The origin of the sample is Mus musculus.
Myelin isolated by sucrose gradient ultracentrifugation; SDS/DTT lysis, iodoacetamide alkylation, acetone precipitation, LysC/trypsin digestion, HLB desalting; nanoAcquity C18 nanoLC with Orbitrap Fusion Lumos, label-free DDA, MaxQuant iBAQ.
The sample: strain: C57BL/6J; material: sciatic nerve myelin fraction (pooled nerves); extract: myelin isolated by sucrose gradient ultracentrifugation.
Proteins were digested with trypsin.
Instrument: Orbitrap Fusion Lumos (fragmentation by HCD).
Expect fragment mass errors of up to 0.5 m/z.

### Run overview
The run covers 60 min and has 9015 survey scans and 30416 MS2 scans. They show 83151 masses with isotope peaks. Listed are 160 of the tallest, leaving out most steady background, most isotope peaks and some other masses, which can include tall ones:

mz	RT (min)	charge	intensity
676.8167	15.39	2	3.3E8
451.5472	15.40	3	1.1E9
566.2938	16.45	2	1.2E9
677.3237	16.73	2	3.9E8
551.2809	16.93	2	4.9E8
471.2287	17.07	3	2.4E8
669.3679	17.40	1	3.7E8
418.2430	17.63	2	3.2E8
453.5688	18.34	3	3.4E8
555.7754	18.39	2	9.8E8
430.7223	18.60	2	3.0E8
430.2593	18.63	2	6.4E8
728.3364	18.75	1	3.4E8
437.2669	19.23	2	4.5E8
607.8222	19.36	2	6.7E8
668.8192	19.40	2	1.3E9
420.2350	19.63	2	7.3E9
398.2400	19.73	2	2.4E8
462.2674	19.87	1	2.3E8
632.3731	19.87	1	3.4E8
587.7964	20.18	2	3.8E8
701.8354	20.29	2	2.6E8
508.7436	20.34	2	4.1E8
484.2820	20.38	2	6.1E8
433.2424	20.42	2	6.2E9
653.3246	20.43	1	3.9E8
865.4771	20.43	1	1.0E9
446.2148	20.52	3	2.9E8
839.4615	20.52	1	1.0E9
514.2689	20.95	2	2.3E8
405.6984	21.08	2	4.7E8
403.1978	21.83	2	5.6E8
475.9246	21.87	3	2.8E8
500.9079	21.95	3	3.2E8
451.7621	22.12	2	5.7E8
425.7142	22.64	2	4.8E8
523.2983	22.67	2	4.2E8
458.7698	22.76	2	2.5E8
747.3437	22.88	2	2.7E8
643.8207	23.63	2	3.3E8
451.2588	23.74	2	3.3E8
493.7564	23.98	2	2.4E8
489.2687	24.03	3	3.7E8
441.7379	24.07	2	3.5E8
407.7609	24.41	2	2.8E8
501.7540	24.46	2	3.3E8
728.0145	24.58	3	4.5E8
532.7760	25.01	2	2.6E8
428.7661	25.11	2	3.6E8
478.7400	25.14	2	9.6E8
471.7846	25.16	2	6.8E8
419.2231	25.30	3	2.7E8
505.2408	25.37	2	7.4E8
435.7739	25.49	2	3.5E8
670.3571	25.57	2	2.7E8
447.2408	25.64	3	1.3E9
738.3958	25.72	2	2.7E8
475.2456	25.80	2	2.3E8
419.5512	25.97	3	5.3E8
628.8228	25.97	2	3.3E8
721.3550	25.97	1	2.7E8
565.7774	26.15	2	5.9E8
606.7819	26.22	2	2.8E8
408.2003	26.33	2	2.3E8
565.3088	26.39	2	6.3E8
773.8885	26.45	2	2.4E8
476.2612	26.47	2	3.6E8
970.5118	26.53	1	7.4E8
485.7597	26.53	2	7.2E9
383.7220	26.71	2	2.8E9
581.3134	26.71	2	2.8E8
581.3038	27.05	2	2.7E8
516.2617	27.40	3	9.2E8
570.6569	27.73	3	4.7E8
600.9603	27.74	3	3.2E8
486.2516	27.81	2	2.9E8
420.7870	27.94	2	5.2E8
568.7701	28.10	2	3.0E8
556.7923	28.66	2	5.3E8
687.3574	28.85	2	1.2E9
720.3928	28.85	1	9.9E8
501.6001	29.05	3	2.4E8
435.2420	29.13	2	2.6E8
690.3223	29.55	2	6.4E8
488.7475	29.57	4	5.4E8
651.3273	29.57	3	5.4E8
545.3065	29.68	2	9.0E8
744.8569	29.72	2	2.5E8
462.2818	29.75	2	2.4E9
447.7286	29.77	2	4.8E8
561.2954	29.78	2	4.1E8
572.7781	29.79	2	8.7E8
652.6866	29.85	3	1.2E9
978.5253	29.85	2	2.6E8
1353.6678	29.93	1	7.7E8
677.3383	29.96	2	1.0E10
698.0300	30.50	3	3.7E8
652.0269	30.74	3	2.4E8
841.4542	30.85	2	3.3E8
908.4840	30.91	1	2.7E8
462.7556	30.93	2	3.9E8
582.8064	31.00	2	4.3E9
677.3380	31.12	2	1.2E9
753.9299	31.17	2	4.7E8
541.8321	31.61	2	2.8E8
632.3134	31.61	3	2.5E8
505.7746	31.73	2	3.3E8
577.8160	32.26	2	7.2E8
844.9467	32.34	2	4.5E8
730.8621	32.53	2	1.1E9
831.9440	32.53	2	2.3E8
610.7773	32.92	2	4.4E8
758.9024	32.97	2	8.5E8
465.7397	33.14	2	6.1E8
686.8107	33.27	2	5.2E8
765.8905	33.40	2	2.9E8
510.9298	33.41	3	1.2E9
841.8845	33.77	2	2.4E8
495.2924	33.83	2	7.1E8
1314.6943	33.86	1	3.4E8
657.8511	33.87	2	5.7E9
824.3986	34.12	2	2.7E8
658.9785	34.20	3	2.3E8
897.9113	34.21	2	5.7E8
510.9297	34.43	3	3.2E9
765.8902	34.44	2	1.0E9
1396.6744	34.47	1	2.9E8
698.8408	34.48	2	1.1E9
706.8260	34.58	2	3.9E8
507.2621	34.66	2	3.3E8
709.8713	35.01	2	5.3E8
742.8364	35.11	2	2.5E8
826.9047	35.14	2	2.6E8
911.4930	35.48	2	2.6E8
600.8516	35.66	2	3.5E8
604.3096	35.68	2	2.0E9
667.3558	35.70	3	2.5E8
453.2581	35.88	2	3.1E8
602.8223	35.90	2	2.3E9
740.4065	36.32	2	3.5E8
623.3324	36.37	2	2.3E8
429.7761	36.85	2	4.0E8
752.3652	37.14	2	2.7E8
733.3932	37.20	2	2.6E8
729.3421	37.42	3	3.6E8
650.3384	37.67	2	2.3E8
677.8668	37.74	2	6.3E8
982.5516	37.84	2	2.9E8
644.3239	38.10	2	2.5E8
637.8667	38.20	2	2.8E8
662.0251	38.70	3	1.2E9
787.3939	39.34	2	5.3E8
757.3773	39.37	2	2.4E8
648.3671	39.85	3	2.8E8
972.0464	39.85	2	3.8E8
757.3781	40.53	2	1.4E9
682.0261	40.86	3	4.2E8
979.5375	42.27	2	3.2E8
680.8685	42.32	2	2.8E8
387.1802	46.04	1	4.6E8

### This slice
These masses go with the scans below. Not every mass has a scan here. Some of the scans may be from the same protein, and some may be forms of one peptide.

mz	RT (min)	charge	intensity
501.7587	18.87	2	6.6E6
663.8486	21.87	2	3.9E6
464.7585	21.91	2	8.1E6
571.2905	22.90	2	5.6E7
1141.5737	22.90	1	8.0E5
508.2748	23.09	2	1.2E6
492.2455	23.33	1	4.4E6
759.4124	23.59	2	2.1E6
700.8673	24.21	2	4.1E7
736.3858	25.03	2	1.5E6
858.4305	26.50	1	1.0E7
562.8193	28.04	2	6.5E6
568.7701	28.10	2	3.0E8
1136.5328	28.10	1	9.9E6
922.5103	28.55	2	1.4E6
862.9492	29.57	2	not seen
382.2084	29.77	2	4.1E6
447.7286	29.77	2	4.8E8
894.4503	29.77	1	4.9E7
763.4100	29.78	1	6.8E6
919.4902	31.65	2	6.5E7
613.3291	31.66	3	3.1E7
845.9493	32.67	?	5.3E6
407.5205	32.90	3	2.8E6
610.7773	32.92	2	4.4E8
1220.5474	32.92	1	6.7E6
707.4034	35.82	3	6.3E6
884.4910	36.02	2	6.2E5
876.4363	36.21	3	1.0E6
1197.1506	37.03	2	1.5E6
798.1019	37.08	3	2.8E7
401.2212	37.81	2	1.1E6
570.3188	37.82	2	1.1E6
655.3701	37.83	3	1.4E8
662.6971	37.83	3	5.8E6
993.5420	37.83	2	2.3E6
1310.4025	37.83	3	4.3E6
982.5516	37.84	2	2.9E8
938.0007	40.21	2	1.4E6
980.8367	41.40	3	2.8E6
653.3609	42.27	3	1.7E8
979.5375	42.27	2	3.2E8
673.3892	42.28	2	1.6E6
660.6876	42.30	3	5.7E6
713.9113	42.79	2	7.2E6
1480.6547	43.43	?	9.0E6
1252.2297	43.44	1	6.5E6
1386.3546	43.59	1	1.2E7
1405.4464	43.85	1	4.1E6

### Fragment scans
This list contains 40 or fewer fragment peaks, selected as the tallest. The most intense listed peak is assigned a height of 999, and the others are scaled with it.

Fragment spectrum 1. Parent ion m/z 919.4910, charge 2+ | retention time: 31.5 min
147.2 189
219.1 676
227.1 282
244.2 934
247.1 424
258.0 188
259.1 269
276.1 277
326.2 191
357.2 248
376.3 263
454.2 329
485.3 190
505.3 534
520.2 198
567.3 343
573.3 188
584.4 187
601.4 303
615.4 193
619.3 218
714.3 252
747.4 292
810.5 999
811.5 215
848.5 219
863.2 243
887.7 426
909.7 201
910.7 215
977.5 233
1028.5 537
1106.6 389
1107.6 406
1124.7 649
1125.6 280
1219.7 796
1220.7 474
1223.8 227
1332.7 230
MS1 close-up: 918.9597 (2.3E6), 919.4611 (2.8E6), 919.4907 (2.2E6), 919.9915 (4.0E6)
Labelled peaks:
y1 +K: 147.2
y2 +P: 244.2
y3 +L: 357.2
y4 +Q: 485.3
y5 +V: 584.4
y7 +PE: 810.5
y8 +V: 909.7
y10 +SQ: 1124.7
y11 +V: 1223.8
y15++: 863.2
b5: 615.4
b6 +V: 714.3
b9 +SQV: 1028.5
y2-NH3: 227.1
b10-H2O: 1107.6
parent-H2O++: 910.7
y7 M+1: 811.5
Candidates, best first:
* LPEM(ox)QVSQVPEVQLPK | 0.99
Source protein: Periaxin (Prx, O55103)

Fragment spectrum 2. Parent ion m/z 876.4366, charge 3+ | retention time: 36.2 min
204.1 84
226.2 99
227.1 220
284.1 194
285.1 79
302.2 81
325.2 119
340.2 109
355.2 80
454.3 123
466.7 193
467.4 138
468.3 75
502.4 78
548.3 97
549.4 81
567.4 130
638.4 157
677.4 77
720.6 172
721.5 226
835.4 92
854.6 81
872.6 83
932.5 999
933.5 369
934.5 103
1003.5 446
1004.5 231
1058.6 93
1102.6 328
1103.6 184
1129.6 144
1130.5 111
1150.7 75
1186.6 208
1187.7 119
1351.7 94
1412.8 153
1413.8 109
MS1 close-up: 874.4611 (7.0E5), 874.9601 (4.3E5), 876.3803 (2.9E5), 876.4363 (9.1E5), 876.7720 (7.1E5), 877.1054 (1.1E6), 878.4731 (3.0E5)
Labelled peaks:
y6: 548.3
y7 +E: 677.4
y9 +SA: 835.4
y10 +P: 932.5
y10++: 466.7
y11 +A: 1003.5
y11++: 502.4
y12 +V: 1102.6
y15++ +PEI: 721.5
b2 +PQ: 226.2
b3 +V: 325.2
b4 +E: 454.3
b5 +L: 567.4
b6 +A: 638.4
b8 +SF: 872.6
b10 +GE: 1058.6
b11 +A: 1129.6
b12 +G: 1186.6
b14 +PE: 1412.8
y3-NH3: 302.2
y10 M+1: 933.5
y11 M+1: 1004.5
y12 M+1: 1103.6
b11 M+1: 1130.5
b12 M+1: 1187.7
b14 M+1: 1413.8
Candidates, best first:
* PQVELASFGEAGPEIVAPSAEGTAGSR | 0.99
Source protein: Periaxin (Prx, O55103)

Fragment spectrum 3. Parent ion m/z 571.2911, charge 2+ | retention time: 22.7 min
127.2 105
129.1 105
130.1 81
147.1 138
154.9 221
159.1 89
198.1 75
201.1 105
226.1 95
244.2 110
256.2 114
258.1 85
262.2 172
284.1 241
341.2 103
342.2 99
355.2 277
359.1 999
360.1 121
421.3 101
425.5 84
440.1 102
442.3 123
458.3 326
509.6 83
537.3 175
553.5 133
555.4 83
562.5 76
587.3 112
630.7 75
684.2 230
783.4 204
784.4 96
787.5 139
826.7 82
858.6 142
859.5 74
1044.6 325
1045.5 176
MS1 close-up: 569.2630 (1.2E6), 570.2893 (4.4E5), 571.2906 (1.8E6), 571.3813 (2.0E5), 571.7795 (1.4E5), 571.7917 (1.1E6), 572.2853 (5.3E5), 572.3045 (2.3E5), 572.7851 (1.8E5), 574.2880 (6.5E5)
Labelled peaks:
y1 +K: 147.1
y2 +D: 262.2
y3 +P: 359.1
y4 +V: 458.3
y5 +E: 587.3
y7 +SI: 787.5
y8 +A: 858.6
y10 +GE: 1044.6
b3 +PGE: 284.1
b4 +A: 355.2
b5 +S: 442.3
b6 +I: 555.4
b8 +EV: 783.4
y1-H2O: 129.1
y2-H2O: 244.2
y3-H2O: 341.2
b6-H2O: 537.3
a2: 127.2
a3: 256.2
parent-H2O++: 562.5
y3 M+1: 360.1
b8 M+1: 784.4
y8 M+1: 859.5
y10 M+1: 1045.5
Candidates, best first:
* PGEASIEVPDK | 0.99
Source protein: Periaxin (Prx, O55103)

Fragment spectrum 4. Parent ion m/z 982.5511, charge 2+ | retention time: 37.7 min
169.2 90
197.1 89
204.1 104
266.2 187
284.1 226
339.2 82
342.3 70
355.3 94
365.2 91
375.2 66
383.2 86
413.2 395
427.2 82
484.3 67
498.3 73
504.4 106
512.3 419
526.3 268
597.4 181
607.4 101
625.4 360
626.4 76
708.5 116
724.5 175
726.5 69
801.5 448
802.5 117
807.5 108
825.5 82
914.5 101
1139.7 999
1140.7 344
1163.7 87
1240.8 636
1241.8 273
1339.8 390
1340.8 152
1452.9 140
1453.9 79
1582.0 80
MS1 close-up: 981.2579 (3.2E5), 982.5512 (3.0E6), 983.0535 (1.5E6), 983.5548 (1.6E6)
Labelled peaks:
y3 +VEK: 375.2
y4 +E: 504.4
y7 +PTV: 801.5
y8 +L: 914.5
y10 +PQ: 1139.7
y11 +T: 1240.8
y12 +V: 1339.8
y13 +I: 1452.9
y14 +E: 1582.0
b2 +VP: 197.1
b3 +S: 284.1
b4 +V: 383.2
b5 +E: 512.3
b6 +I: 625.4
b7 +V: 724.5
b8 +T: 825.5
b11 +PQL: 1163.7
b3-H2O: 266.2
b4-H2O: 365.2
b6-H2O: 607.4
b8-H2O: 807.5
a2: 169.2
a4: 355.3
a5: 484.3
a6: 597.4
b6 M+1: 626.4
y7 M+1: 802.5
y10 M+1: 1140.7
y11 M+1: 1241.8
y12 M+1: 1340.8
y13 M+1: 1453.9
Candidates, best first:
* VPSVEIVTPQLPTVEVEK | 0.99
Source protein: Periaxin (Prx, O55103)

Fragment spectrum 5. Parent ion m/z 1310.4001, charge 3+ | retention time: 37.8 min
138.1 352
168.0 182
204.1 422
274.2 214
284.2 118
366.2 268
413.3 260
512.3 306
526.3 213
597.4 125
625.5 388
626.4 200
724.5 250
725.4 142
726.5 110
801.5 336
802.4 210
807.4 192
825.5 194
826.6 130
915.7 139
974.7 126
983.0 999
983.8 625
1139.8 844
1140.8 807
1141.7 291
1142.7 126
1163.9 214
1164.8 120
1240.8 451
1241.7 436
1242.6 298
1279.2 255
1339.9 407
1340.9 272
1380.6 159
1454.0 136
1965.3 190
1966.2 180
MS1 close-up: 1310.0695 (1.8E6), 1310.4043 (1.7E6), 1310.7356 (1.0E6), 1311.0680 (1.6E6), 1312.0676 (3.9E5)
Labelled peaks:
y7: 801.5
y10 +PQL: 1139.8
y11 +T: 1240.8
y12 +V: 1339.9
b9-H2O: 974.7
y18++ or b19++: 983.0
y7 M+1: 802.4
y11 M+1: 1241.7
y12 M+1: 1340.9
Candidates, best first:
* VEKPEGPRVAVGVGEVGFRVPSVEIVTPQLPTVEVEK with an M+2 precursor | 0.60
Source protein: Periaxin (Prx, O55103), if the peptide is right

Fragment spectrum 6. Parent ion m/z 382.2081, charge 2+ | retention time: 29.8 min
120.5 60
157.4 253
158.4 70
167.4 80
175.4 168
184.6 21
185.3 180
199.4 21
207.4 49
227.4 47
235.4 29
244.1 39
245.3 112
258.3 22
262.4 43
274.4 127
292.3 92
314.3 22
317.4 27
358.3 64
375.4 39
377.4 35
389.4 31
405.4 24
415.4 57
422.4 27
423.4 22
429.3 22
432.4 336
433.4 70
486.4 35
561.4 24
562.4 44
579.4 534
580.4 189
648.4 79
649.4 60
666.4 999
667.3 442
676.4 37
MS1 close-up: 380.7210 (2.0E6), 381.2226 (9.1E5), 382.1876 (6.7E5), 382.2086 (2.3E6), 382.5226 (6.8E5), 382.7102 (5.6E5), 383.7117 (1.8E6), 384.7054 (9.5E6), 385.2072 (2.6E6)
Labelled peaks:
y1 +R: 175.4
y2 +S: 262.4
y3 +L: 375.4
y4 +G: 432.4
y5 +F: 579.4
y6 +S: 666.4
b2 +PS: 185.3
b4 +FG: 389.4
y2-NH3: 245.3
y3-NH3: 358.3
y4-NH3: 415.4
y5-NH3: 562.4
y6-H2O: 648.4
b3-H2O: 314.3
a2 or y1-H2O: 157.4
y4 M+1: 433.4
y5 M+1: 580.4
y6 M+1: 667.3
Candidates, best first:
* PSFGLSR | 0.99
Source protein: Periaxin (Prx, O55103)

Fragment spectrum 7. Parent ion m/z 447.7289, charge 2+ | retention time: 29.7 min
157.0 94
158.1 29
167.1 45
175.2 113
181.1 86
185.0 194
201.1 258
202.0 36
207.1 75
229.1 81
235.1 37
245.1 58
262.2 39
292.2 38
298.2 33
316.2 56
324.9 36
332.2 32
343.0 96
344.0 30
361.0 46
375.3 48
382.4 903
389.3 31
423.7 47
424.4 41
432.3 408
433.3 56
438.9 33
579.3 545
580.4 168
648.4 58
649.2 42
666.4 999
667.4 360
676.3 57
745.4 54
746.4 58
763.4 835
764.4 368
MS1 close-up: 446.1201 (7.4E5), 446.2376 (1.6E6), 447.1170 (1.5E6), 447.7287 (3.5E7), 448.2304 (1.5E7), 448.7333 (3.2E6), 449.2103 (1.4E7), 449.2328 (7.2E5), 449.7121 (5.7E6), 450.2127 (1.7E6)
Compared with scan 6, this peptide measures about 131.04 Da heavier. The two peak together, so the shorter may have broken off the longer in the ion source. Recurring here: scan 6's y1, y2, y3, y4, y5 and y6. Moved by the same mass: scan 6's b2 to 316.2 (b3 here).
Labelled peaks:
y1 +R: 175.2
y2 +S: 262.2
y3 +L: 375.3
y4 +G: 432.3
y5 +F: 579.3
y6 +S: 666.4
y7 +P: 763.4
y7++: 382.4
b2 +MP: 229.1
b3 +S: 316.2
y1-H2O: 157.0
y2-NH3: 245.1
y6-H2O: 648.4
y7-H2O: 745.4
y7-NH3: 746.4
b3-H2O: 298.2
a2: 201.1
parent-H2O++: 438.9
y4 M+1: 433.3
y5 M+1: 580.4
y6 M+1: 667.4
y7 M+1: 764.4
Candidates, best first:
* MPSFGLSR | 0.99
Source protein: Periaxin (Prx, O55103)

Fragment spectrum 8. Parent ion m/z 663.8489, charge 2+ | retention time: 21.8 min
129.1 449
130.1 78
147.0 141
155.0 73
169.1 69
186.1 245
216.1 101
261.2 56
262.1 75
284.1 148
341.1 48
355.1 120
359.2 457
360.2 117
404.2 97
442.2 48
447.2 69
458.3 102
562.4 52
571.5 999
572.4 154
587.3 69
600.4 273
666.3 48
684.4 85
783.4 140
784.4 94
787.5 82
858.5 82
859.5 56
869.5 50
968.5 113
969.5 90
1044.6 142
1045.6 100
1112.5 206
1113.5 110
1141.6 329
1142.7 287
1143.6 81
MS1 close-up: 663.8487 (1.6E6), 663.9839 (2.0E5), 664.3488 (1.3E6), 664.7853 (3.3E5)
Against scan 3, the neutral mass is about 185.12 Da heavier. The peaks in common include scan 3's y1, y2, y3, y4, y5, y7, y8 and y10. Moved by the same mass: scan 3's b8 to 968.5 (b10 here).
Labelled peaks:
y1 +K: 147.0
y2 +D: 262.1
y3 +P: 359.2
y4 +V: 458.3
y5 +E: 587.3
y7 +SI: 787.5
y8 +A: 858.5
y10 +GE: 1044.6
y11 +P: 1141.6
y11++: 571.5
b2 +GK: 186.1
b9: 869.5
b10 +V: 968.5
y1-H2O: 129.1
y3-H2O: 341.1
y11-H2O++: 562.4
b2-NH3: 169.1
y3 M+1: 360.2
y8 M+1: 859.5
y10 M+1: 1045.6
y11 M+1: 1142.7
Candidates, best first:
* GKPGEASIEVPDK | 0.99
Source protein: Periaxin (Prx, O55103)

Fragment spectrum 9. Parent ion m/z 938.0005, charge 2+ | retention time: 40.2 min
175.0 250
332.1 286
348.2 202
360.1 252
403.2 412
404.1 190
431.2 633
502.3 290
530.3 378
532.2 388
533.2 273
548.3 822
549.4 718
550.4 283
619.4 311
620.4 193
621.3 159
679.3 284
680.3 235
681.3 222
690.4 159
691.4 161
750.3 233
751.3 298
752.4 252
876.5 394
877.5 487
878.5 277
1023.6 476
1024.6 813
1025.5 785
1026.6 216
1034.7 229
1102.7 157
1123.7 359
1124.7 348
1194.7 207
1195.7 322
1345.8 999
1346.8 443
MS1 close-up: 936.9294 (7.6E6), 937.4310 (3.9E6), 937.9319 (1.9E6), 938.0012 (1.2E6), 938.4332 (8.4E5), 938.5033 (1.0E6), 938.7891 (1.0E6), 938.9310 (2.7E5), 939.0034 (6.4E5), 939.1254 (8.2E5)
Labelled peaks: no ion series assigned
Candidates, best first: no confident match

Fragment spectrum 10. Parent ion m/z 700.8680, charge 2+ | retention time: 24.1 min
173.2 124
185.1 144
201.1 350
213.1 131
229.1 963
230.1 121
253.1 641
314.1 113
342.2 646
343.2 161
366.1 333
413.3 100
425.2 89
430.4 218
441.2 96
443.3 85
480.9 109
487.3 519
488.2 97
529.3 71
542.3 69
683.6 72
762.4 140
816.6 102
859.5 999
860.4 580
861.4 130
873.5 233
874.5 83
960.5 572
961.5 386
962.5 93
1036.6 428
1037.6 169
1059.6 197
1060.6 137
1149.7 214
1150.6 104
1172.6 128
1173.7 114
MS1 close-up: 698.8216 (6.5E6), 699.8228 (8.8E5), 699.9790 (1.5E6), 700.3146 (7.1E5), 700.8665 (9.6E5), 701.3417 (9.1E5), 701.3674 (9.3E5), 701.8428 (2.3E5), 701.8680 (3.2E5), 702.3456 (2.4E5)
Labelled peaks:
y7: 762.4
y8 +P: 859.5
y8++: 430.4
y9 +T: 960.5
y9++: 480.9
y10 +V: 1059.6
y11 +L: 1172.6
b2 +VE: 229.1
b3 +L: 342.2
b4 +V: 441.2
b5 +T: 542.3
a2: 201.1
a3: 314.1
a4: 413.3
y8 M+1: 860.4
y9 M+1: 961.5
y10 M+1: 1060.6
y11 M+1: 1173.7
Candidates, best first:
* VELVTPGAQETEK | 0.85
Source protein: Periaxin (Prx, O55103)

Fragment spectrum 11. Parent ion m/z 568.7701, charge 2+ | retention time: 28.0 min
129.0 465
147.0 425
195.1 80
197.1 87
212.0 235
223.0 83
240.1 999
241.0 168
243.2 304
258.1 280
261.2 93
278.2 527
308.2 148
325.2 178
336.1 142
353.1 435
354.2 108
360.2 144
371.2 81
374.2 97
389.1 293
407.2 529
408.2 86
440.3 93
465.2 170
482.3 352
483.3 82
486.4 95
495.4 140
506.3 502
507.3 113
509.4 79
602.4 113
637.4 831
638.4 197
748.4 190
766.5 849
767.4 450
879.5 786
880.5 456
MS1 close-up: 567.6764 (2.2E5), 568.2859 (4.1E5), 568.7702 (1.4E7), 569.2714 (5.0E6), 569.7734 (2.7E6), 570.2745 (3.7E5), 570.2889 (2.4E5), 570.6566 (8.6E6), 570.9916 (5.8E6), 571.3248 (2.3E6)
Labelled peaks:
y1 +K: 147.0
y2 +M: 278.2
y3 +E: 407.2
y4 +V: 506.3
y5 +M: 637.4
y6 +E: 766.5
y7 +L: 879.5
y7++: 440.3
b2 +EQ: 258.1
b3 +L: 371.2
y2-NH3: 261.2
y6-H2O: 748.4
y8-H2O++: 495.4
b2-H2O: 240.1
b3-H2O: 353.1
y3 M+1: 408.2
y4 M+1: 507.3
y5 M+1: 638.4
y6 M+1: 767.4
y7 M+1: 880.5
Candidates, best first:
* EQLEMVEMK | 0.99
Source protein: Periaxin (Prx, O55103)

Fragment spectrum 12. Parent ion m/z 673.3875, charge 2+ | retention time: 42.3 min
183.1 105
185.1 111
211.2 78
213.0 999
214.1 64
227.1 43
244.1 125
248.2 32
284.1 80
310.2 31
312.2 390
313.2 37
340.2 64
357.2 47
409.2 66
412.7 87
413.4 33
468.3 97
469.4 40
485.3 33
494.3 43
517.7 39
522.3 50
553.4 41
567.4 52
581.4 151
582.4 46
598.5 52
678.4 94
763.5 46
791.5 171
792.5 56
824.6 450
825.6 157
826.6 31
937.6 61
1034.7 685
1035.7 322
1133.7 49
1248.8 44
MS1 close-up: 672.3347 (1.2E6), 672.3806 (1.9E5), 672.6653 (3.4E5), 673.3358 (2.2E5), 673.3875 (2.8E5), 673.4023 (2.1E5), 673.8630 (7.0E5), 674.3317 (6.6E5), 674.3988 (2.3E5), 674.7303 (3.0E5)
Labelled peaks:
y2 +PK: 244.1
y3 +L: 357.2
y4 +Q: 485.3
y5 +L: 598.5
y7 +PE: 824.6
y7++: 412.7
y8 +L: 937.6
y9 +P: 1034.7
y10 +V: 1133.7
y10++: 567.4
y11 +D: 1248.8
b2 +PD: 213.0
b3 +V: 312.2
b4 +P: 409.2
b5 +L: 522.3
y2-NH3: 227.1
y3-NH3: 340.2
y4-NH3: 468.3
y5-NH3: 581.4
a2: 185.1
a3: 284.1
a5: 494.3
y5-NH3 M+1: 582.4
y7 M+1: 825.6
y9 M+1: 1035.7
Candidates, best first:
* PDVPLPELQLPK | 0.99
Source protein: Periaxin (Prx, O55103)

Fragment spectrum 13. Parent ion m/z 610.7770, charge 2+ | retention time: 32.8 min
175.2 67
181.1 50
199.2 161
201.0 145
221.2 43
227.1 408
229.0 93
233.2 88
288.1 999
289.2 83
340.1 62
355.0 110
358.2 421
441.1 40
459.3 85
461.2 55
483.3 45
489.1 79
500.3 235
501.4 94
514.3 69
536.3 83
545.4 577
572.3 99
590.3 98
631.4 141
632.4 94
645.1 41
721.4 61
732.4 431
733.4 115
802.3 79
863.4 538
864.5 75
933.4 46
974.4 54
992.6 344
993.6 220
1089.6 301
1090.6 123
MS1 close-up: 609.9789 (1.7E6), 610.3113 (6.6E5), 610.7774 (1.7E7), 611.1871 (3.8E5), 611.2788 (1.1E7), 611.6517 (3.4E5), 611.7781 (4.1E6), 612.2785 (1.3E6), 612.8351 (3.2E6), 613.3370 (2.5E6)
Labelled peaks:
y1 +R: 175.2
y2 +I: 288.1
y4 +PD: 500.3
y5 +M: 631.4
y6 +T: 732.4
y7 +M: 863.4
y8 +E: 992.6
y9 +P: 1089.6
y9++: 545.4
b2 +MP: 229.0
b3 +E: 358.2
b4 +M: 489.1
b5 +T: 590.3
b6 +M: 721.4
b8 +PD: 933.4
y4-NH3: 483.3
y8-H2O: 974.4
y9-H2O++: 536.3
b3-H2O: 340.1
b5-H2O: 572.3
a2: 201.0
a4: 461.2
y4 M+1: 501.4
y6 M+1: 733.4
y7 M+1: 864.5
y8 M+1: 993.6
y9 M+1: 1090.6
Candidates, best first:
* MPEMTMPDIR | 0.99
Source protein: Periaxin (Prx, O55103)

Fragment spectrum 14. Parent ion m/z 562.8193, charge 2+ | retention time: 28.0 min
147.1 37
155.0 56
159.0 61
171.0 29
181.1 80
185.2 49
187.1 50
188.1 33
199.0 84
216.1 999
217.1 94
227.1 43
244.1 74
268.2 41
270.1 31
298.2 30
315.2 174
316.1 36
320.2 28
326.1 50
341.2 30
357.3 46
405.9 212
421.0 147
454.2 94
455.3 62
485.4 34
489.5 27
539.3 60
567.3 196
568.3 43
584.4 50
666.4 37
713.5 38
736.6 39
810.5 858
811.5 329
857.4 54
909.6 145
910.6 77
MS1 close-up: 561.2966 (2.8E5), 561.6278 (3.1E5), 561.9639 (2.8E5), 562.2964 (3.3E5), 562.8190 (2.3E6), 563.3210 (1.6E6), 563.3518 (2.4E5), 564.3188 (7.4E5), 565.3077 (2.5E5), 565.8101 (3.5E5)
Relative to scan 1, the neutral mass is about 713.34 Da lighter. Recurring here: that scan's y1, y2, y3, y4, y5, y7 and y8. Shifted by that mass: scan 1's b9 to 315.2 (b3 here).
Labelled peaks:
y1 +K: 147.1
y2 +P: 244.1
y3 +L: 357.3
y4 +Q: 485.4
y5 +V: 584.4
y6 +E: 713.5
y7 +P: 810.5
y7++: 405.9
y8 +V: 909.6
b2 +SQ: 216.1
b3 +V: 315.2
y2-NH3: 227.1
y5-NH3: 567.3
b2-NH3: 199.0
b3-NH3: 298.2
y5-NH3 M+1: 568.3
y7 M+1: 811.5
y8 M+1: 910.6
Candidates, best first:
* SQVPEVQLPK | 0.99
Source protein: Periaxin (Prx, O55103)

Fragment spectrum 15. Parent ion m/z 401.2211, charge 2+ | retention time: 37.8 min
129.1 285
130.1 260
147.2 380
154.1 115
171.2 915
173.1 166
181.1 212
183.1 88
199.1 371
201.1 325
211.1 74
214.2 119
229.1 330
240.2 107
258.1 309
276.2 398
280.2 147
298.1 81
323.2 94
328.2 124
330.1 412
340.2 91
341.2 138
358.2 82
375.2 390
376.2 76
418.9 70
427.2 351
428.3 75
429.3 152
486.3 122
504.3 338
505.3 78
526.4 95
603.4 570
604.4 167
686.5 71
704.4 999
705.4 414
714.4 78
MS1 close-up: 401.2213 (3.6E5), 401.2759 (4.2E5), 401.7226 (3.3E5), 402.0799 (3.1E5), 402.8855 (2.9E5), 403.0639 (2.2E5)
Labelled peaks:
y1 +K: 147.2
y2 +E: 276.2
y3 +V: 375.2
y4 +E: 504.3
y5 +V: 603.4
y6 +T: 704.4
b2 +PT: 199.1
b3 +V: 298.1
b4 +E: 427.2
b5 +V: 526.4
y1-H2O: 129.1
y3-NH3: 358.2
y4-H2O: 486.3
y6-H2O: 686.5
b2-H2O: 181.1
b3-H2O: 280.2
a2: 171.2
y3 M+1: 376.2
b4 M+1: 428.3
y4 M+1: 505.3
y5 M+1: 604.4
y6 M+1: 705.4
Candidates, best first:
* PTVEVEK | 0.99
Source protein: Periaxin (Prx, O55103)

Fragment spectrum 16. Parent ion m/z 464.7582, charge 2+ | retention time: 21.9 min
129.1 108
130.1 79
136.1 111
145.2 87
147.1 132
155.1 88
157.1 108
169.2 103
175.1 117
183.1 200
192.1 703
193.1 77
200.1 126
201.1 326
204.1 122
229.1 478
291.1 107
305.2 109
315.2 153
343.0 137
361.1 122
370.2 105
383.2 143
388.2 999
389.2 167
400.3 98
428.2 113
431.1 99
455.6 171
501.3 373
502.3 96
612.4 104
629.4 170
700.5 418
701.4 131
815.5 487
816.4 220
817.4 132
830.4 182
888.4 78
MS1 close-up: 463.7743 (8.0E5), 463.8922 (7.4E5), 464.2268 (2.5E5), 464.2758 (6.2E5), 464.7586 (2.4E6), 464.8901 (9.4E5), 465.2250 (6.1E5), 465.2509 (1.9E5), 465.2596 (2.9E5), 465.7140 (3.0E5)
Labelled peaks:
y1 +K: 147.1
y2 +G: 204.1
y3 +S: 291.1
y4 +P: 388.2
y5 +L: 501.3
y6 +Q: 629.4
y6++: 315.2
y7 +A: 700.5
y8 +D: 815.5
b2 +LD: 229.1
b4 +AQ: 428.2
y1-H2O: 129.1
y4-H2O: 370.2
y6-NH3: 612.4
a2: 201.1
parent-H2O++: 455.6
y4 M+1: 389.2
y5 M+1: 502.3
y7 M+1: 701.4
y8 M+1: 816.4
Candidates, best first:
* LDAQLPSGK | 0.99
Source protein: Periaxin (Prx, O55103)

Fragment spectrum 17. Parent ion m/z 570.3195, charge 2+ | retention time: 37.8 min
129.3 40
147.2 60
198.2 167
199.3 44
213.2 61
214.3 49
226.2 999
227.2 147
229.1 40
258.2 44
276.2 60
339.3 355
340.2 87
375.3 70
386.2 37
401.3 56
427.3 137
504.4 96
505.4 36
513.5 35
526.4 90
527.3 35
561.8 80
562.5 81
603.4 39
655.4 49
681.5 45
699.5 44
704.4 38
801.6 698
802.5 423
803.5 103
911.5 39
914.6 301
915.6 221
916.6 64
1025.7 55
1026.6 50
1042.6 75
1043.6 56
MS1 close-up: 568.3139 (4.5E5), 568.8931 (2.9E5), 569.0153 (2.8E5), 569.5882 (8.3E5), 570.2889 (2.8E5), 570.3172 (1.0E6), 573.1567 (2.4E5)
Compared with scan 15, this peptide measures about 338.20 Da heavier. The two peak together, so the shorter may have broken off the longer in the ion source. Shared peaks include scan 15's y1, y2, y3, y4, y5 and y6.
Labelled peaks:
y1 +K: 147.2
y2 +E: 276.2
y3 +V: 375.3
y4 +E: 504.4
y5 +V: 603.4
y6 +T: 704.4
y7 +P: 801.6
y7++: 401.3
y8 +L: 914.6
y9 +Q: 1042.6
b2 +PQ: 226.2
b3 +L: 339.3
y1-H2O: 129.3
y2-H2O: 258.2
y9-NH3: 1025.7
a2: 198.2
y4 M+1: 505.4
y7 M+1: 802.5
y8 M+1: 915.6
y9 M+1: 1043.6
Candidates, best first:
* PQLPTVEVEK | 0.99
Source protein: Periaxin (Prx, O55103)

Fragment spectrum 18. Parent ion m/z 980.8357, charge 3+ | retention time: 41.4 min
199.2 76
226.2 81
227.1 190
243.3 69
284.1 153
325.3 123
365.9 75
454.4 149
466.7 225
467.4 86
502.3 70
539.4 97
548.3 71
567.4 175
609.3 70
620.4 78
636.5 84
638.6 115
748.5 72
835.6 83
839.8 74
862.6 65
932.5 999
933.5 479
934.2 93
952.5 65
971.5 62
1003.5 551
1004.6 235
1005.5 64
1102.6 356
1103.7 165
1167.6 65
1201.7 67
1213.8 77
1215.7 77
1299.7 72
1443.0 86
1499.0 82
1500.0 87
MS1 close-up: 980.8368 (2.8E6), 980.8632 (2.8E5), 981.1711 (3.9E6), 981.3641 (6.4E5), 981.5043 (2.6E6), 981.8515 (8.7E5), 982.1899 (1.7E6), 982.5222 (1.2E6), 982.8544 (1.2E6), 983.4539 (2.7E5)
Against scan 2, this peptide measures about 313.20 Da heavier. Shared peaks include scan 2's y6, y9, y10, y10++, y11, y11++ and y12. Moved by the same mass: that scan's b2 to 539.4 (b5 here), b3 to 638.6 (b6 here), b11 to 1443.0 (b14 here), b12 to 1500.0 (b15 here).
Labelled peaks:
y6: 548.3
y8 +AE: 748.5
y9 +S: 835.6
y10 +P: 932.5
y10++: 466.7
y11 +A: 1003.5
y11++: 502.3
y12 +V: 1102.6
y13 +I: 1215.7
y16 +GPE: 1499.0
y25++: 1201.7
b5: 539.4
b6 +V: 638.6
b14: 1443.0
b15 +G: 1500.0
b6-H2O: 620.4
b8-H2O: 862.6
y10 M+1: 933.5
y11 M+1: 1004.6
y12 M+1: 1103.7
Candidates, best first:
* ISLPQVELASFGEAGPEIVAPSAEGTAGSR | 0.90
Source protein: Periaxin (Prx, O55103)

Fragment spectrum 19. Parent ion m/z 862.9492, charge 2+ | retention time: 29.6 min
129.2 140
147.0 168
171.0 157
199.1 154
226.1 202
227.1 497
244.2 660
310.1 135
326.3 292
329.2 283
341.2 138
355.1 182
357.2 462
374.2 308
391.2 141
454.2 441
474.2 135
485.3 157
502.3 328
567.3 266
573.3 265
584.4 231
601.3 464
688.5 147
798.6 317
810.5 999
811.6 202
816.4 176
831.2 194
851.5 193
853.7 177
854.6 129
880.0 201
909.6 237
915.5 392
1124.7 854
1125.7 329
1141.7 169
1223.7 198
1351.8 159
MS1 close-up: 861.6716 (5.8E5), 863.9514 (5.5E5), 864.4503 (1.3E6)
Against scan 1, this peptide measures about 113.08 Da lighter. Recurring here: that scan's y2, y3, y4, y5, y7, y8, y10 and y11. Shifted by that mass: scan 1's b5 to 502.3 (b4 here), b6 to 601.3 (b5 here), b9 to 915.5 (b8 here).
Labelled peaks:
y1 +K: 147.0
y2 +P: 244.2
y3 +L: 357.2
y4 +Q: 485.3
y5 +V: 584.4
y7 +PE: 810.5
y8 +V: 909.6
y10 +SQ: 1124.7
y11 +V: 1223.7
y12 +Q: 1351.8
b2 +PE: 227.1
b3 +M(ox): 374.2
b4 +Q: 502.3
b5 +V: 601.3
b6 +S: 688.5
b7 +Q: 816.4
b8 +V: 915.5
y1-H2O: 129.2
y2-H2O: 226.1
a2: 199.1
a4: 474.2
a5: 573.3
y7 M+1: 811.6
y10 M+1: 1125.7
Candidates, best first:
* PEM(ox)QVSQVPEVQLPK | 0.95
Source protein: Periaxin (Prx, O55103)

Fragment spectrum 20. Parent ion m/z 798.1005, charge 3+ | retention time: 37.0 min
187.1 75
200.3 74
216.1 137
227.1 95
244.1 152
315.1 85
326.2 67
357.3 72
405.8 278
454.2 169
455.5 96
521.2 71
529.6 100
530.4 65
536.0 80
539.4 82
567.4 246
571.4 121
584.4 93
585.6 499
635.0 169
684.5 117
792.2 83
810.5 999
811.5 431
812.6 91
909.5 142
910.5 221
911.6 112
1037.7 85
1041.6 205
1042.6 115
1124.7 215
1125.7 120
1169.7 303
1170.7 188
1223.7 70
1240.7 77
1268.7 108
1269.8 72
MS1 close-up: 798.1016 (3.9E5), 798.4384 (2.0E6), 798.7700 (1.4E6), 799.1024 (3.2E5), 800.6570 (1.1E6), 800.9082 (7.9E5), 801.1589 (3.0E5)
Against scan 14, the neutral mass is about 1267.66 Da heavier. Shared peaks include that scan's y2, y3, y5, y7, y7++ and y8.
Labelled peaks:
y2 +PK: 244.1
y3 +L: 357.3
y5 +VQ: 584.4
y7 +PE: 810.5
y7++: 405.8
y8 +V: 909.5
y8++: 455.5
y9 +Q: 1037.7
y10 +S: 1124.7
y11 +V: 1223.7
b2 +VS: 187.1
b5 +DIR: 571.4
b6 +L: 684.5
b8 +PE: 910.5
b9 +M: 1041.6
b9++: 521.2
b10 +Q: 1169.7
b10++: 585.6
b11 +V: 1268.7
b11++: 635.0
y5-NH3: 567.4
a11: 1240.7
y7 M+1: 811.5
b9 M+1: 1042.6
y10 M+1: 1125.7
b10 M+1: 1170.7
b11 M+1: 1269.8
Candidates, best first:
* VSDIRLPEMQVSQVPEVQLPK | 0.99
Source protein: Periaxin (Prx, O55103)

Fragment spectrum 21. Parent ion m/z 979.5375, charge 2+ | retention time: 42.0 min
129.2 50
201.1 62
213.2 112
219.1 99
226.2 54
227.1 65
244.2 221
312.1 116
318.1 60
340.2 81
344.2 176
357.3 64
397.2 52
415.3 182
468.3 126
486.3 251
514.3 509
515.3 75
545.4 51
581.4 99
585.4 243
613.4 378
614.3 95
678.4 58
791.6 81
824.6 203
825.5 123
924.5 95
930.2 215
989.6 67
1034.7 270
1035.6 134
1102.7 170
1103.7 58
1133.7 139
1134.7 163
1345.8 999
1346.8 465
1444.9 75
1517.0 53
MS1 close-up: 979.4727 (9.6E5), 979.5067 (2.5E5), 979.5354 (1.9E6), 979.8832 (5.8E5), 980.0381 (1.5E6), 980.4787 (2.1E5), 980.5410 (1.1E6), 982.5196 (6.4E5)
Relative to scan 12, the neutral mass is about 612.30 Da heavier. The two peak together, so the shorter may have broken off the longer in the ion source. The peaks in common include scan 12's y2, y3, y7, y9 and y10. Shifted by that mass: scan 12's b3 to 924.5 (b9 here), b5 to 1134.7 (b11 here).
Labelled peaks:
y2 +PK: 244.2
y3 +L: 357.3
y7: 824.6
y9 +PL: 1034.7
y10 +V: 1133.7
y12 +PD: 1345.8
y13 +V: 1444.9
y17++: 930.2
b3 +VPD: 312.1
b5 +MA: 514.3
b6 +V: 613.4
b9 +PDV: 924.5
b11 +PL: 1134.7
y1-H2O: 129.2
y2-H2O: 226.2
y2-NH3: 227.1
y3-NH3: 340.2
y4-NH3: 468.3
y5-NH3: 581.4
a4: 415.3
a5: 486.3
a6: 585.4
b5 M+1: 515.3
b6 M+1: 614.3
y9 M+1: 1035.6
y12 M+1: 1346.8
Candidates, best first:
* VPDMAVPDVPLPELQLPK | 0.99
Source protein: Periaxin (Prx, O55103)

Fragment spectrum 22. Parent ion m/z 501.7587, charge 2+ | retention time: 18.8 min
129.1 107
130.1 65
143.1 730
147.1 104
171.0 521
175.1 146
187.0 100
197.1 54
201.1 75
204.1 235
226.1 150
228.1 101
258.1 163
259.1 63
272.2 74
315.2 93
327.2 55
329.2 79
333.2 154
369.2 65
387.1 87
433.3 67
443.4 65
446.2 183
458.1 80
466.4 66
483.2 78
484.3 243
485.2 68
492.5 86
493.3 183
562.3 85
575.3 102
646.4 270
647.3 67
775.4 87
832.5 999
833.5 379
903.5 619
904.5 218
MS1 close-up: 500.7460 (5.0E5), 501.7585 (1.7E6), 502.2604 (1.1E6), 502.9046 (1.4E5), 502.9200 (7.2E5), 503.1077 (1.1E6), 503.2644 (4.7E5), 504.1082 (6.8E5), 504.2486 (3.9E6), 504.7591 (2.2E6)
Labelled peaks:
y1 +K: 147.1
y2 +G: 204.1
y3 +E: 333.2
y4 +L: 446.2
y5 +E: 575.3
y6 +A: 646.4
y7 +E: 775.4
y8 +G: 832.5
y9 +A: 903.5
b2 +VA: 171.0
b3 +G: 228.1
y1-H2O: 129.1
y2-NH3: 187.0
y3-H2O: 315.2
y9-H2O++: 443.4
a2: 143.1
a4: 329.2
y6 M+1: 647.3
y8 M+1: 833.5
y9 M+1: 904.5
Candidates, best first:
* VAGEAELEGK | 0.99
Source protein: Periaxin (Prx, O55103)

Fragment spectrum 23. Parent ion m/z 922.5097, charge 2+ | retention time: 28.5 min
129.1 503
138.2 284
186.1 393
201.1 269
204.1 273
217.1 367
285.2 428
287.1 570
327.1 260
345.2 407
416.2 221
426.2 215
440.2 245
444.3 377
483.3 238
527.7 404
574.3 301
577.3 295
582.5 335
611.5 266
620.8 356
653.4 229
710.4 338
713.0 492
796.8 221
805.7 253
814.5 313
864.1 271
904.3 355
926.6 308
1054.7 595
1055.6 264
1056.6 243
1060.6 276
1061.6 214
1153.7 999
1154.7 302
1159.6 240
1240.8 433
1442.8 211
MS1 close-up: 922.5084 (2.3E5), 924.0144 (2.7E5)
Labelled peaks:
y2 +VV: 217.1
b2 +VT: 201.1
b5 +SGV: 444.3
b10: 926.6
b11 +Q: 1054.7
b12 +V: 1153.7
b12++: 577.3
b13 +S: 1240.8
b15 +TT: 1442.8
b17++ +GQ: 814.5
b4-H2O: 327.1
b5-H2O: 426.2
a5: 416.2
b4 or y3: 345.2
b18++ or y18-H2O++: 864.1
b11 M+1: 1055.6
b12 M+1: 1154.7
Candidates, best first:
* VTSGVKPSGLQVSTTGQVV | 0.99
Source protein: Periaxin (Prx, O55103)

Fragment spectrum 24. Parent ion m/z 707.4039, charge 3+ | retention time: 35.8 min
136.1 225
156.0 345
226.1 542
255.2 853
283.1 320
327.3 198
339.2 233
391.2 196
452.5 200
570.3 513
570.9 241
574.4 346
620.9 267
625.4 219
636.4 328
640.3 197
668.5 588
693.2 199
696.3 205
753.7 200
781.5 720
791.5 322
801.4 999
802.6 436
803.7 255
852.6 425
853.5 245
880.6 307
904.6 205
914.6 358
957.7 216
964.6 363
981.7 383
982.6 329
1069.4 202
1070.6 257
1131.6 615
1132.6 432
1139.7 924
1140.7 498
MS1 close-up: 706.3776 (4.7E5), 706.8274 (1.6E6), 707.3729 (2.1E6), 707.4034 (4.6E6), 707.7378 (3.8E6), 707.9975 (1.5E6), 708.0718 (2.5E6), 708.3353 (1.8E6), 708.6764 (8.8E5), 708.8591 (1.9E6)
Against scan 4, the neutral mass is about 156.10 Da heavier. Recurring here: scan 4's y7, y8 and y10. Moved by the same mass: scan 4's b5 to 668.5 (b6 here), b6 to 781.5 (b7 here), b7 to 880.6 (b8 here), b8 to 981.7 (b9 here).
Labelled peaks:
y7: 801.4
y8 +L: 914.6
y10 +PQ: 1139.7
y10++: 570.3
y11++ +T: 620.9
y14++ +EIV: 791.5
b6: 668.5
b7 +I: 781.5
b7++: 391.2
b8 +V: 880.6
b9 +T: 981.7
y7 M+1: 802.6
y10 M+1: 1140.7
Candidates, best first:
* RVPSVEIVTPQLPTVEVEK | 0.90
Source protein: Periaxin (Prx, O55103)

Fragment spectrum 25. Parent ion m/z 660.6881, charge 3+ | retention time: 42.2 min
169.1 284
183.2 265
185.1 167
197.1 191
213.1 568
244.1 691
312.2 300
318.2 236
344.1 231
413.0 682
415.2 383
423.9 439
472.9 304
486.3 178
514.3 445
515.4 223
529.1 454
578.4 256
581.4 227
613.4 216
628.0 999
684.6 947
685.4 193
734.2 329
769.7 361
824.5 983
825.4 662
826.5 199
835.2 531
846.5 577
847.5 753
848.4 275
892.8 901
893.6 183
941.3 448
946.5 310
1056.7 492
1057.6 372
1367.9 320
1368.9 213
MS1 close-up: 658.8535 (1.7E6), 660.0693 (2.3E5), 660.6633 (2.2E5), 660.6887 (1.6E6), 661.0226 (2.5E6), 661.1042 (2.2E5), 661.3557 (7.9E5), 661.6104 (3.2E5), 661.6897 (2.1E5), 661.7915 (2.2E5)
Labelled peaks: no ion series assigned
Candidates, best first: no peptide assigned

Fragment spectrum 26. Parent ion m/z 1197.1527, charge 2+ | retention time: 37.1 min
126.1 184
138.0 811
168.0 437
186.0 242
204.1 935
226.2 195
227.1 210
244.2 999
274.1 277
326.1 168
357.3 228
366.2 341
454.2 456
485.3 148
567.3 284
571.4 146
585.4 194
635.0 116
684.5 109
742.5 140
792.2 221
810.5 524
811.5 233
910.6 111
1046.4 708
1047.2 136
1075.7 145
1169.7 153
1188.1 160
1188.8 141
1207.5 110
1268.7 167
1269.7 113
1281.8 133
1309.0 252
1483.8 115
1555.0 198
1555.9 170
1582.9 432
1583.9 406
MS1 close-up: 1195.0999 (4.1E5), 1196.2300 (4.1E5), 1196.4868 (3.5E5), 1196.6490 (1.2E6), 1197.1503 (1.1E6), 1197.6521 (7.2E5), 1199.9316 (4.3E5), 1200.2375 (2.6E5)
Labelled peaks:
y2 +PK: 244.2
y3 +L: 357.3
y4 +Q: 485.3
y7 +PEV: 810.5
y18++: 1046.4
b5: 571.4
b6 +L: 684.5
b8 +PE: 910.6
b10 +MQ: 1169.7
b10++: 585.4
b11 +V: 1268.7
b11++: 635.0
b13 +SQ: 1483.8
b14 +V: 1582.9
b14++: 792.2
y2-H2O: 226.2
y2-NH3: 227.1
y5-NH3: 567.3
a3: 274.1
y7 M+1: 811.5
b11 M+1: 1269.7
b14 M+1: 1583.9
Candidates, best first:
* VSDIRLPEMQVSQVPEVQLPK with an M+1 precursor | 0.99
Source protein: Periaxin (Prx, O55103)

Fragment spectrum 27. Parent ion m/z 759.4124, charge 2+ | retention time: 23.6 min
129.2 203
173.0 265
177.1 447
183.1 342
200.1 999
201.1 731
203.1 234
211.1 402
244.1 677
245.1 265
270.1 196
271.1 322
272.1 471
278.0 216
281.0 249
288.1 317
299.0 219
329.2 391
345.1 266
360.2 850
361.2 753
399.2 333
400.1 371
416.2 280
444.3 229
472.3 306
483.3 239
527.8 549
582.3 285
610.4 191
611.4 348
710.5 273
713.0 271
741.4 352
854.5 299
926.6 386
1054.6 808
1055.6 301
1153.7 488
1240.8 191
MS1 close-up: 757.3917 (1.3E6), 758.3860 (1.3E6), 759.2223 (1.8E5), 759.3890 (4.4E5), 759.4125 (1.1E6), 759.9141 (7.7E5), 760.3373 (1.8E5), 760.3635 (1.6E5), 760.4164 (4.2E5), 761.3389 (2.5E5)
Relative to scan 23, this peptide measures about 326.19 Da lighter. Recurring here: scan 23's b5, b10, b11, b12 and b13.
Labelled peaks:
y2 +TG: 177.1
y3 +T: 278.0
b3 +VTS: 288.1
b4 +G: 345.1
b5 +V: 444.3
b10: 926.6
b11 +Q: 1054.6
b11++: 527.8
b12 +V: 1153.7
b13 +S: 1240.8
b2-H2O: 183.1
b3-H2O: 270.1
b15-H2O++: 713.0
a2: 173.0
a5: 416.2
b11 M+1: 1055.6
Candidates, best first:
* VTSGVKPSGLQVSTTG | 0.99
Source protein: Periaxin (Prx, O55103)

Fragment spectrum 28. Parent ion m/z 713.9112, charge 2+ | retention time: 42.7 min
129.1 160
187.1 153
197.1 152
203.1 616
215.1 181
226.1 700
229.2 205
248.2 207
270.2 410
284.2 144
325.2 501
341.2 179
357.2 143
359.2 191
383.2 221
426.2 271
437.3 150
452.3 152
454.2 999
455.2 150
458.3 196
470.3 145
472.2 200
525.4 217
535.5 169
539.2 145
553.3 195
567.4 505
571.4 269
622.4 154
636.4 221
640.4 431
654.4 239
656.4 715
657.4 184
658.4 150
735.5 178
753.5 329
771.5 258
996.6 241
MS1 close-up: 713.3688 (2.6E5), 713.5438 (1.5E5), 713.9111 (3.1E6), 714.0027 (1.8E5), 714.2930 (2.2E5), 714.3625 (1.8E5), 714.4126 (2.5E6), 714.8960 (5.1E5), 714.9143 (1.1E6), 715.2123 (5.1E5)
Labelled peaks:
y2 +LA: 203.1
y6: 656.4
b2 +VS: 187.1
b5 +TLG: 458.3
b6 +I: 571.4
b8 +SL: 771.5
b10 +PQ: 996.6
b3-H2O: 270.2
b4-H2O: 383.2
b6-H2O: 553.3
b7-H2O: 640.4
b8-H2O: 753.5
y6 M+1: 657.4
Candidates, best first:
* VSTLGISLPQVELA | 0.99
Source protein: Periaxin (Prx, O55103)

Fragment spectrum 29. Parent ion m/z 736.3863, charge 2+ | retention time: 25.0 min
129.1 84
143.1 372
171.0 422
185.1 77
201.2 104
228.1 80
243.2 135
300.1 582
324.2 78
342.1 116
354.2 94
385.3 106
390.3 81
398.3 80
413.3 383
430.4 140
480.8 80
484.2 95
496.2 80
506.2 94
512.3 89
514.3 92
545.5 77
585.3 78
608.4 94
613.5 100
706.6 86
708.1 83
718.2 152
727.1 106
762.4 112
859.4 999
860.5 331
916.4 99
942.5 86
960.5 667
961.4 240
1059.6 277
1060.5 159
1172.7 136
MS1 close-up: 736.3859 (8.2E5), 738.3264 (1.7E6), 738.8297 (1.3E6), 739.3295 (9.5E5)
Compared with scan 10, the neutral mass is about 71.04 Da heavier. The peaks in common include scan 10's y7, y8, y8++, y9, y9++, y10 and y11. Shifted by that mass: that scan's b2 to 300.1 (b3 here), b3 to 413.3 (b4 here), b4 to 512.3 (b5 here), b5 to 613.5 (b6 here).
Labelled peaks:
y4: 506.2
y7 +GAQ: 762.4
y8 +P: 859.4
y8++: 430.4
y9 +T: 960.5
y9++: 480.8
y10 +V: 1059.6
y11 +L: 1172.7
b2 +AV: 171.0
b3 +E: 300.1
b4 +L: 413.3
b5 +V: 512.3
b6 +T: 613.5
y1-H2O: 129.1
y9-H2O: 942.5
a2: 143.1
a4: 385.3
a5: 484.2
a6: 585.3
y8 M+1: 860.5
y9 M+1: 961.4
y10 M+1: 1060.5
Candidates, best first:
* AVELVTPGAQETEK | 0.99
Source protein: Periaxin (Prx, O55103)

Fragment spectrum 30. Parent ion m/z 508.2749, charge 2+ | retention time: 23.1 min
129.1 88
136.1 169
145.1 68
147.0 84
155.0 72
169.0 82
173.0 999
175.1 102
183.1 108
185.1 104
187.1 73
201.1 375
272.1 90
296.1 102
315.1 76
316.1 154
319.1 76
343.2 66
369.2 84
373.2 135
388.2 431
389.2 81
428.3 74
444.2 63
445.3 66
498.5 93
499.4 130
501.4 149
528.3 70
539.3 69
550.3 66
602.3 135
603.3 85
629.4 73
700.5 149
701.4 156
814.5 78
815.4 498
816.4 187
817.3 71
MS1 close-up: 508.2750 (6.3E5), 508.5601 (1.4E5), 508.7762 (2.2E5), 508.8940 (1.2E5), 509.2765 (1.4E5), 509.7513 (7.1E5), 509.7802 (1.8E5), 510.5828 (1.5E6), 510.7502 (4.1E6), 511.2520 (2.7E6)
Relative to scan 16, the neutral mass is about 87.03 Da heavier. Recurring here: that scan's y1, y4, y5, y6, y6++, y7 and y8. Shifted by that mass: scan 16's b2 to 316.1 (b3 here).
Labelled peaks:
y1 +K: 147.0
y4 +PSG: 388.2
y5 +L: 501.4
y6 +Q: 629.4
y6++: 315.1
y7 +A: 700.5
y8 +D: 815.4
b2 +SL: 201.1
b3 +D: 316.1
y1-H2O: 129.1
y2-NH3: 187.1
b2-H2O: 183.1
b4-H2O: 369.2
a2: 173.0
parent-H2O++: 499.4
y4 M+1: 389.2
y8 M+1: 816.4
Candidates, best first:
* SLDAQLPSGK | 0.99
Source protein: Periaxin (Prx, O55103)

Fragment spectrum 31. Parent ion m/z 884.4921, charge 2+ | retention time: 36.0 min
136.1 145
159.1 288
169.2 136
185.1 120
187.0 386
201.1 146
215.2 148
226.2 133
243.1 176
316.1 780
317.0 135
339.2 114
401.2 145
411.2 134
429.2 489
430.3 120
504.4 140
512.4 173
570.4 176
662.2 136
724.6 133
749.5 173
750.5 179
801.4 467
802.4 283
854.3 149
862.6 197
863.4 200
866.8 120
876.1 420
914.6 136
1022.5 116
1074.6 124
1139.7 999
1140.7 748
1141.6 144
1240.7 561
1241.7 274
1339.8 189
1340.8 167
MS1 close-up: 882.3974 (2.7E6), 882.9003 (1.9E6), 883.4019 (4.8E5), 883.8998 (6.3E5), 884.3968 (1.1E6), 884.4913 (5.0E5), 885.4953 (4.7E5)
Compared with scan 4, this peptide measures about 196.12 Da lighter. The peaks in common include that scan's y4, y7, y8, y10, y11 and y12. Shifted by that mass: that scan's b4 to 187.0 (b2 here), b5 to 316.1 (b3 here), b6 to 429.2 (b4 here).
Labelled peaks:
y4: 504.4
y7 +PTV: 801.4
y8 +L: 914.6
y10 +PQ: 1139.7
y10++: 570.4
y11 +T: 1240.7
y12 +V: 1339.8
b2 +SV: 187.0
b3 +E: 316.1
b4 +I: 429.2
b8: 854.3
b2-H2O: 169.2
b4-H2O: 411.2
a2: 159.1
a4: 401.2
b4 M+1: 430.3
y7 M+1: 802.4
y10 M+1: 1140.7
y11 M+1: 1241.7
y12 M+1: 1340.8
Candidates, best first:
* SVEIVTPQLPTVEVEK | 0.99
Source protein: Periaxin (Prx, O55103)

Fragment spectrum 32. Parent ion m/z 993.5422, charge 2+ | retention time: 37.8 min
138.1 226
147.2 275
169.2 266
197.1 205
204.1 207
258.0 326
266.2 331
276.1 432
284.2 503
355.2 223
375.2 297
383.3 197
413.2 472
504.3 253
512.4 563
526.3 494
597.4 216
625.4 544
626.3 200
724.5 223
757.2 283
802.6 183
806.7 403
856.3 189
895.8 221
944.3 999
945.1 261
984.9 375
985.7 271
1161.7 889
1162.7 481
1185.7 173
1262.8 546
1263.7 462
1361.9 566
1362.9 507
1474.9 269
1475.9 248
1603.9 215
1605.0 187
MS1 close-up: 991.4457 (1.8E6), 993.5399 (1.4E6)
Relative to scan 4, the neutral mass is about 21.98 Da heavier. Recurring here: scan 4's b2, b3, b4, b5, b7 and y3. Shifted by that mass: that scan's y4 to 526.3, y10 to 1161.7, y11 to 1262.8, y13 to 1474.9, y14 to 1603.9.
Labelled peaks:
y1 +K: 147.2
y2 +E: 276.1
y3 +V: 375.2
y4 +E(na): 526.3
y10: 1161.7
y11 +T: 1262.8
y13 +IV: 1474.9
y14 +E: 1603.9
y14++: 802.6
y16++ +SV: 895.8
y17++ +P: 944.3
b2 +VP: 197.1
b3 +S: 284.2
b4 +V: 383.3
b5 +E: 512.4
b7 +IV: 724.5
b3-H2O: 266.2
a2: 169.2
a4: 355.2
a6: 597.4
y5 or b6: 625.4
y12 or b13: 1361.9
parent-H2O++: 984.9
y10 M+1: 1162.7
y11 M+1: 1263.7
y13 M+1: 1475.9
y14 M+1: 1605.0
Candidates, best first:
* VPSVEIVTPQLPTVEVEK with a sodium ion in place of a proton (+21.982 Da); the site is not settled | 0.90
Source protein: Periaxin (Prx, O55103)

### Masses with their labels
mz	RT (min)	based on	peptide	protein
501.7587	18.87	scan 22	VAGEAELEGK	Prx
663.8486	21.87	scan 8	GKPGEASIEVPDK	Prx
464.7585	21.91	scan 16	LDAQLPSGK	Prx
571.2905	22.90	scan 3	PGEASIEVPDK	Prx
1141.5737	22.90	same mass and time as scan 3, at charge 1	PGEASIEVPDK	Prx
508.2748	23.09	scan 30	SLDAQLPSGK	Prx
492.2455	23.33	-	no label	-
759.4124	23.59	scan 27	VTSGVKPSGLQVSTTG	Prx
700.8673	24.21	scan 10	VELVTPGAQETEK	Prx
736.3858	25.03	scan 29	AVELVTPGAQETEK	Prx
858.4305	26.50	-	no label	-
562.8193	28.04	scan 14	SQVPEVQLPK	Prx
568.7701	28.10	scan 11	EQLEMVEMK	Prx
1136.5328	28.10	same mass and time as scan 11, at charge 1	EQLEMVEMK	Prx
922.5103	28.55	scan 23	VTSGVKPSGLQVSTTGQVV	Prx
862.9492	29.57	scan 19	PEM(ox)QVSQVPEVQLPK	Prx
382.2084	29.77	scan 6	PSFGLSR	Prx
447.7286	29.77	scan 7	MPSFGLSR	Prx
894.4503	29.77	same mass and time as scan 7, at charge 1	MPSFGLSR	Prx
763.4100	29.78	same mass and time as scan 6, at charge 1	PSFGLSR	Prx
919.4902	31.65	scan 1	LPEM(ox)QVSQVPEVQLPK	Prx
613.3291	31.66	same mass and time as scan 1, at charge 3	LPEM(ox)QVSQVPEVQLPK	Prx
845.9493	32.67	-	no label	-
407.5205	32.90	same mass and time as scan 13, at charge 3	MPEMTMPDIR	Prx
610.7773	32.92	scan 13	MPEMTMPDIR	Prx
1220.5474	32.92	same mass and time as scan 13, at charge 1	MPEMTMPDIR	Prx
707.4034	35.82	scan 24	RVPSVEIVTPQLPTVEVEK	Prx
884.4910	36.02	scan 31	SVEIVTPQLPTVEVEK	Prx
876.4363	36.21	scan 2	PQVELASFGEAGPEIVAPSAEGTAGSR	Prx
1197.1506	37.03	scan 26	VSDIRLPEMQVSQVPEVQLPK with an M+1 precursor	Prx
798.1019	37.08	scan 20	VSDIRLPEMQVSQVPEVQLPK	Prx
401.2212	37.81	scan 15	PTVEVEK	Prx
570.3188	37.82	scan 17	PQLPTVEVEK	Prx
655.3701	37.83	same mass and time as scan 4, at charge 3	VPSVEIVTPQLPTVEVEK	Prx
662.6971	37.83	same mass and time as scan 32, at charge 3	VPSVEIVTPQLPTVEVEK + a sodium ion in place of a proton (+21.982 Da) (site open)	Prx
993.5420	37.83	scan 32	VPSVEIVTPQLPTVEVEK + a sodium ion in place of a proton (+21.982 Da) (site open)	Prx
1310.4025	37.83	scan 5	VEKPEGPRVAVGVGEVGFRVPSVEIVTPQLPTVEVEK with an M+2 precursor (uncertain)	Prx, if the peptide is right
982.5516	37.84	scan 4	VPSVEIVTPQLPTVEVEK	Prx
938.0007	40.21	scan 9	no label	-
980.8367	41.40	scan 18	ISLPQVELASFGEAGPEIVAPSAEGTAGSR	Prx
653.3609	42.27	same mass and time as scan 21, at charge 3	VPDMAVPDVPLPELQLPK	Prx
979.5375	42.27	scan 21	VPDMAVPDVPLPELQLPK	Prx
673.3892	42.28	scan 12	PDVPLPELQLPK	Prx
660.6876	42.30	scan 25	no label	-
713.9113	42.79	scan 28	VSTLGISLPQVELA	Prx
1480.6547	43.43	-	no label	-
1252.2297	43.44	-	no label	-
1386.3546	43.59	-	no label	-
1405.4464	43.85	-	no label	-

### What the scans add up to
- Scans 1, 2, 3, 4, 6, 7, 8, 10, 11, 12, 13, 14, 15, 16, 17, 18, 19, 20, 21, 22, 23, 24, 26, 27, 28, 29, 30, 31 and 32: 27 peptides of Periaxin (Prx, O55103). These scans cover residues 648-657, 684-722, 765-777, 845-872, 945-954, 985-994, 1009-1016, 1044-1076 and 1086-1120 of its 1391 residues. Scan 5 may belong here too.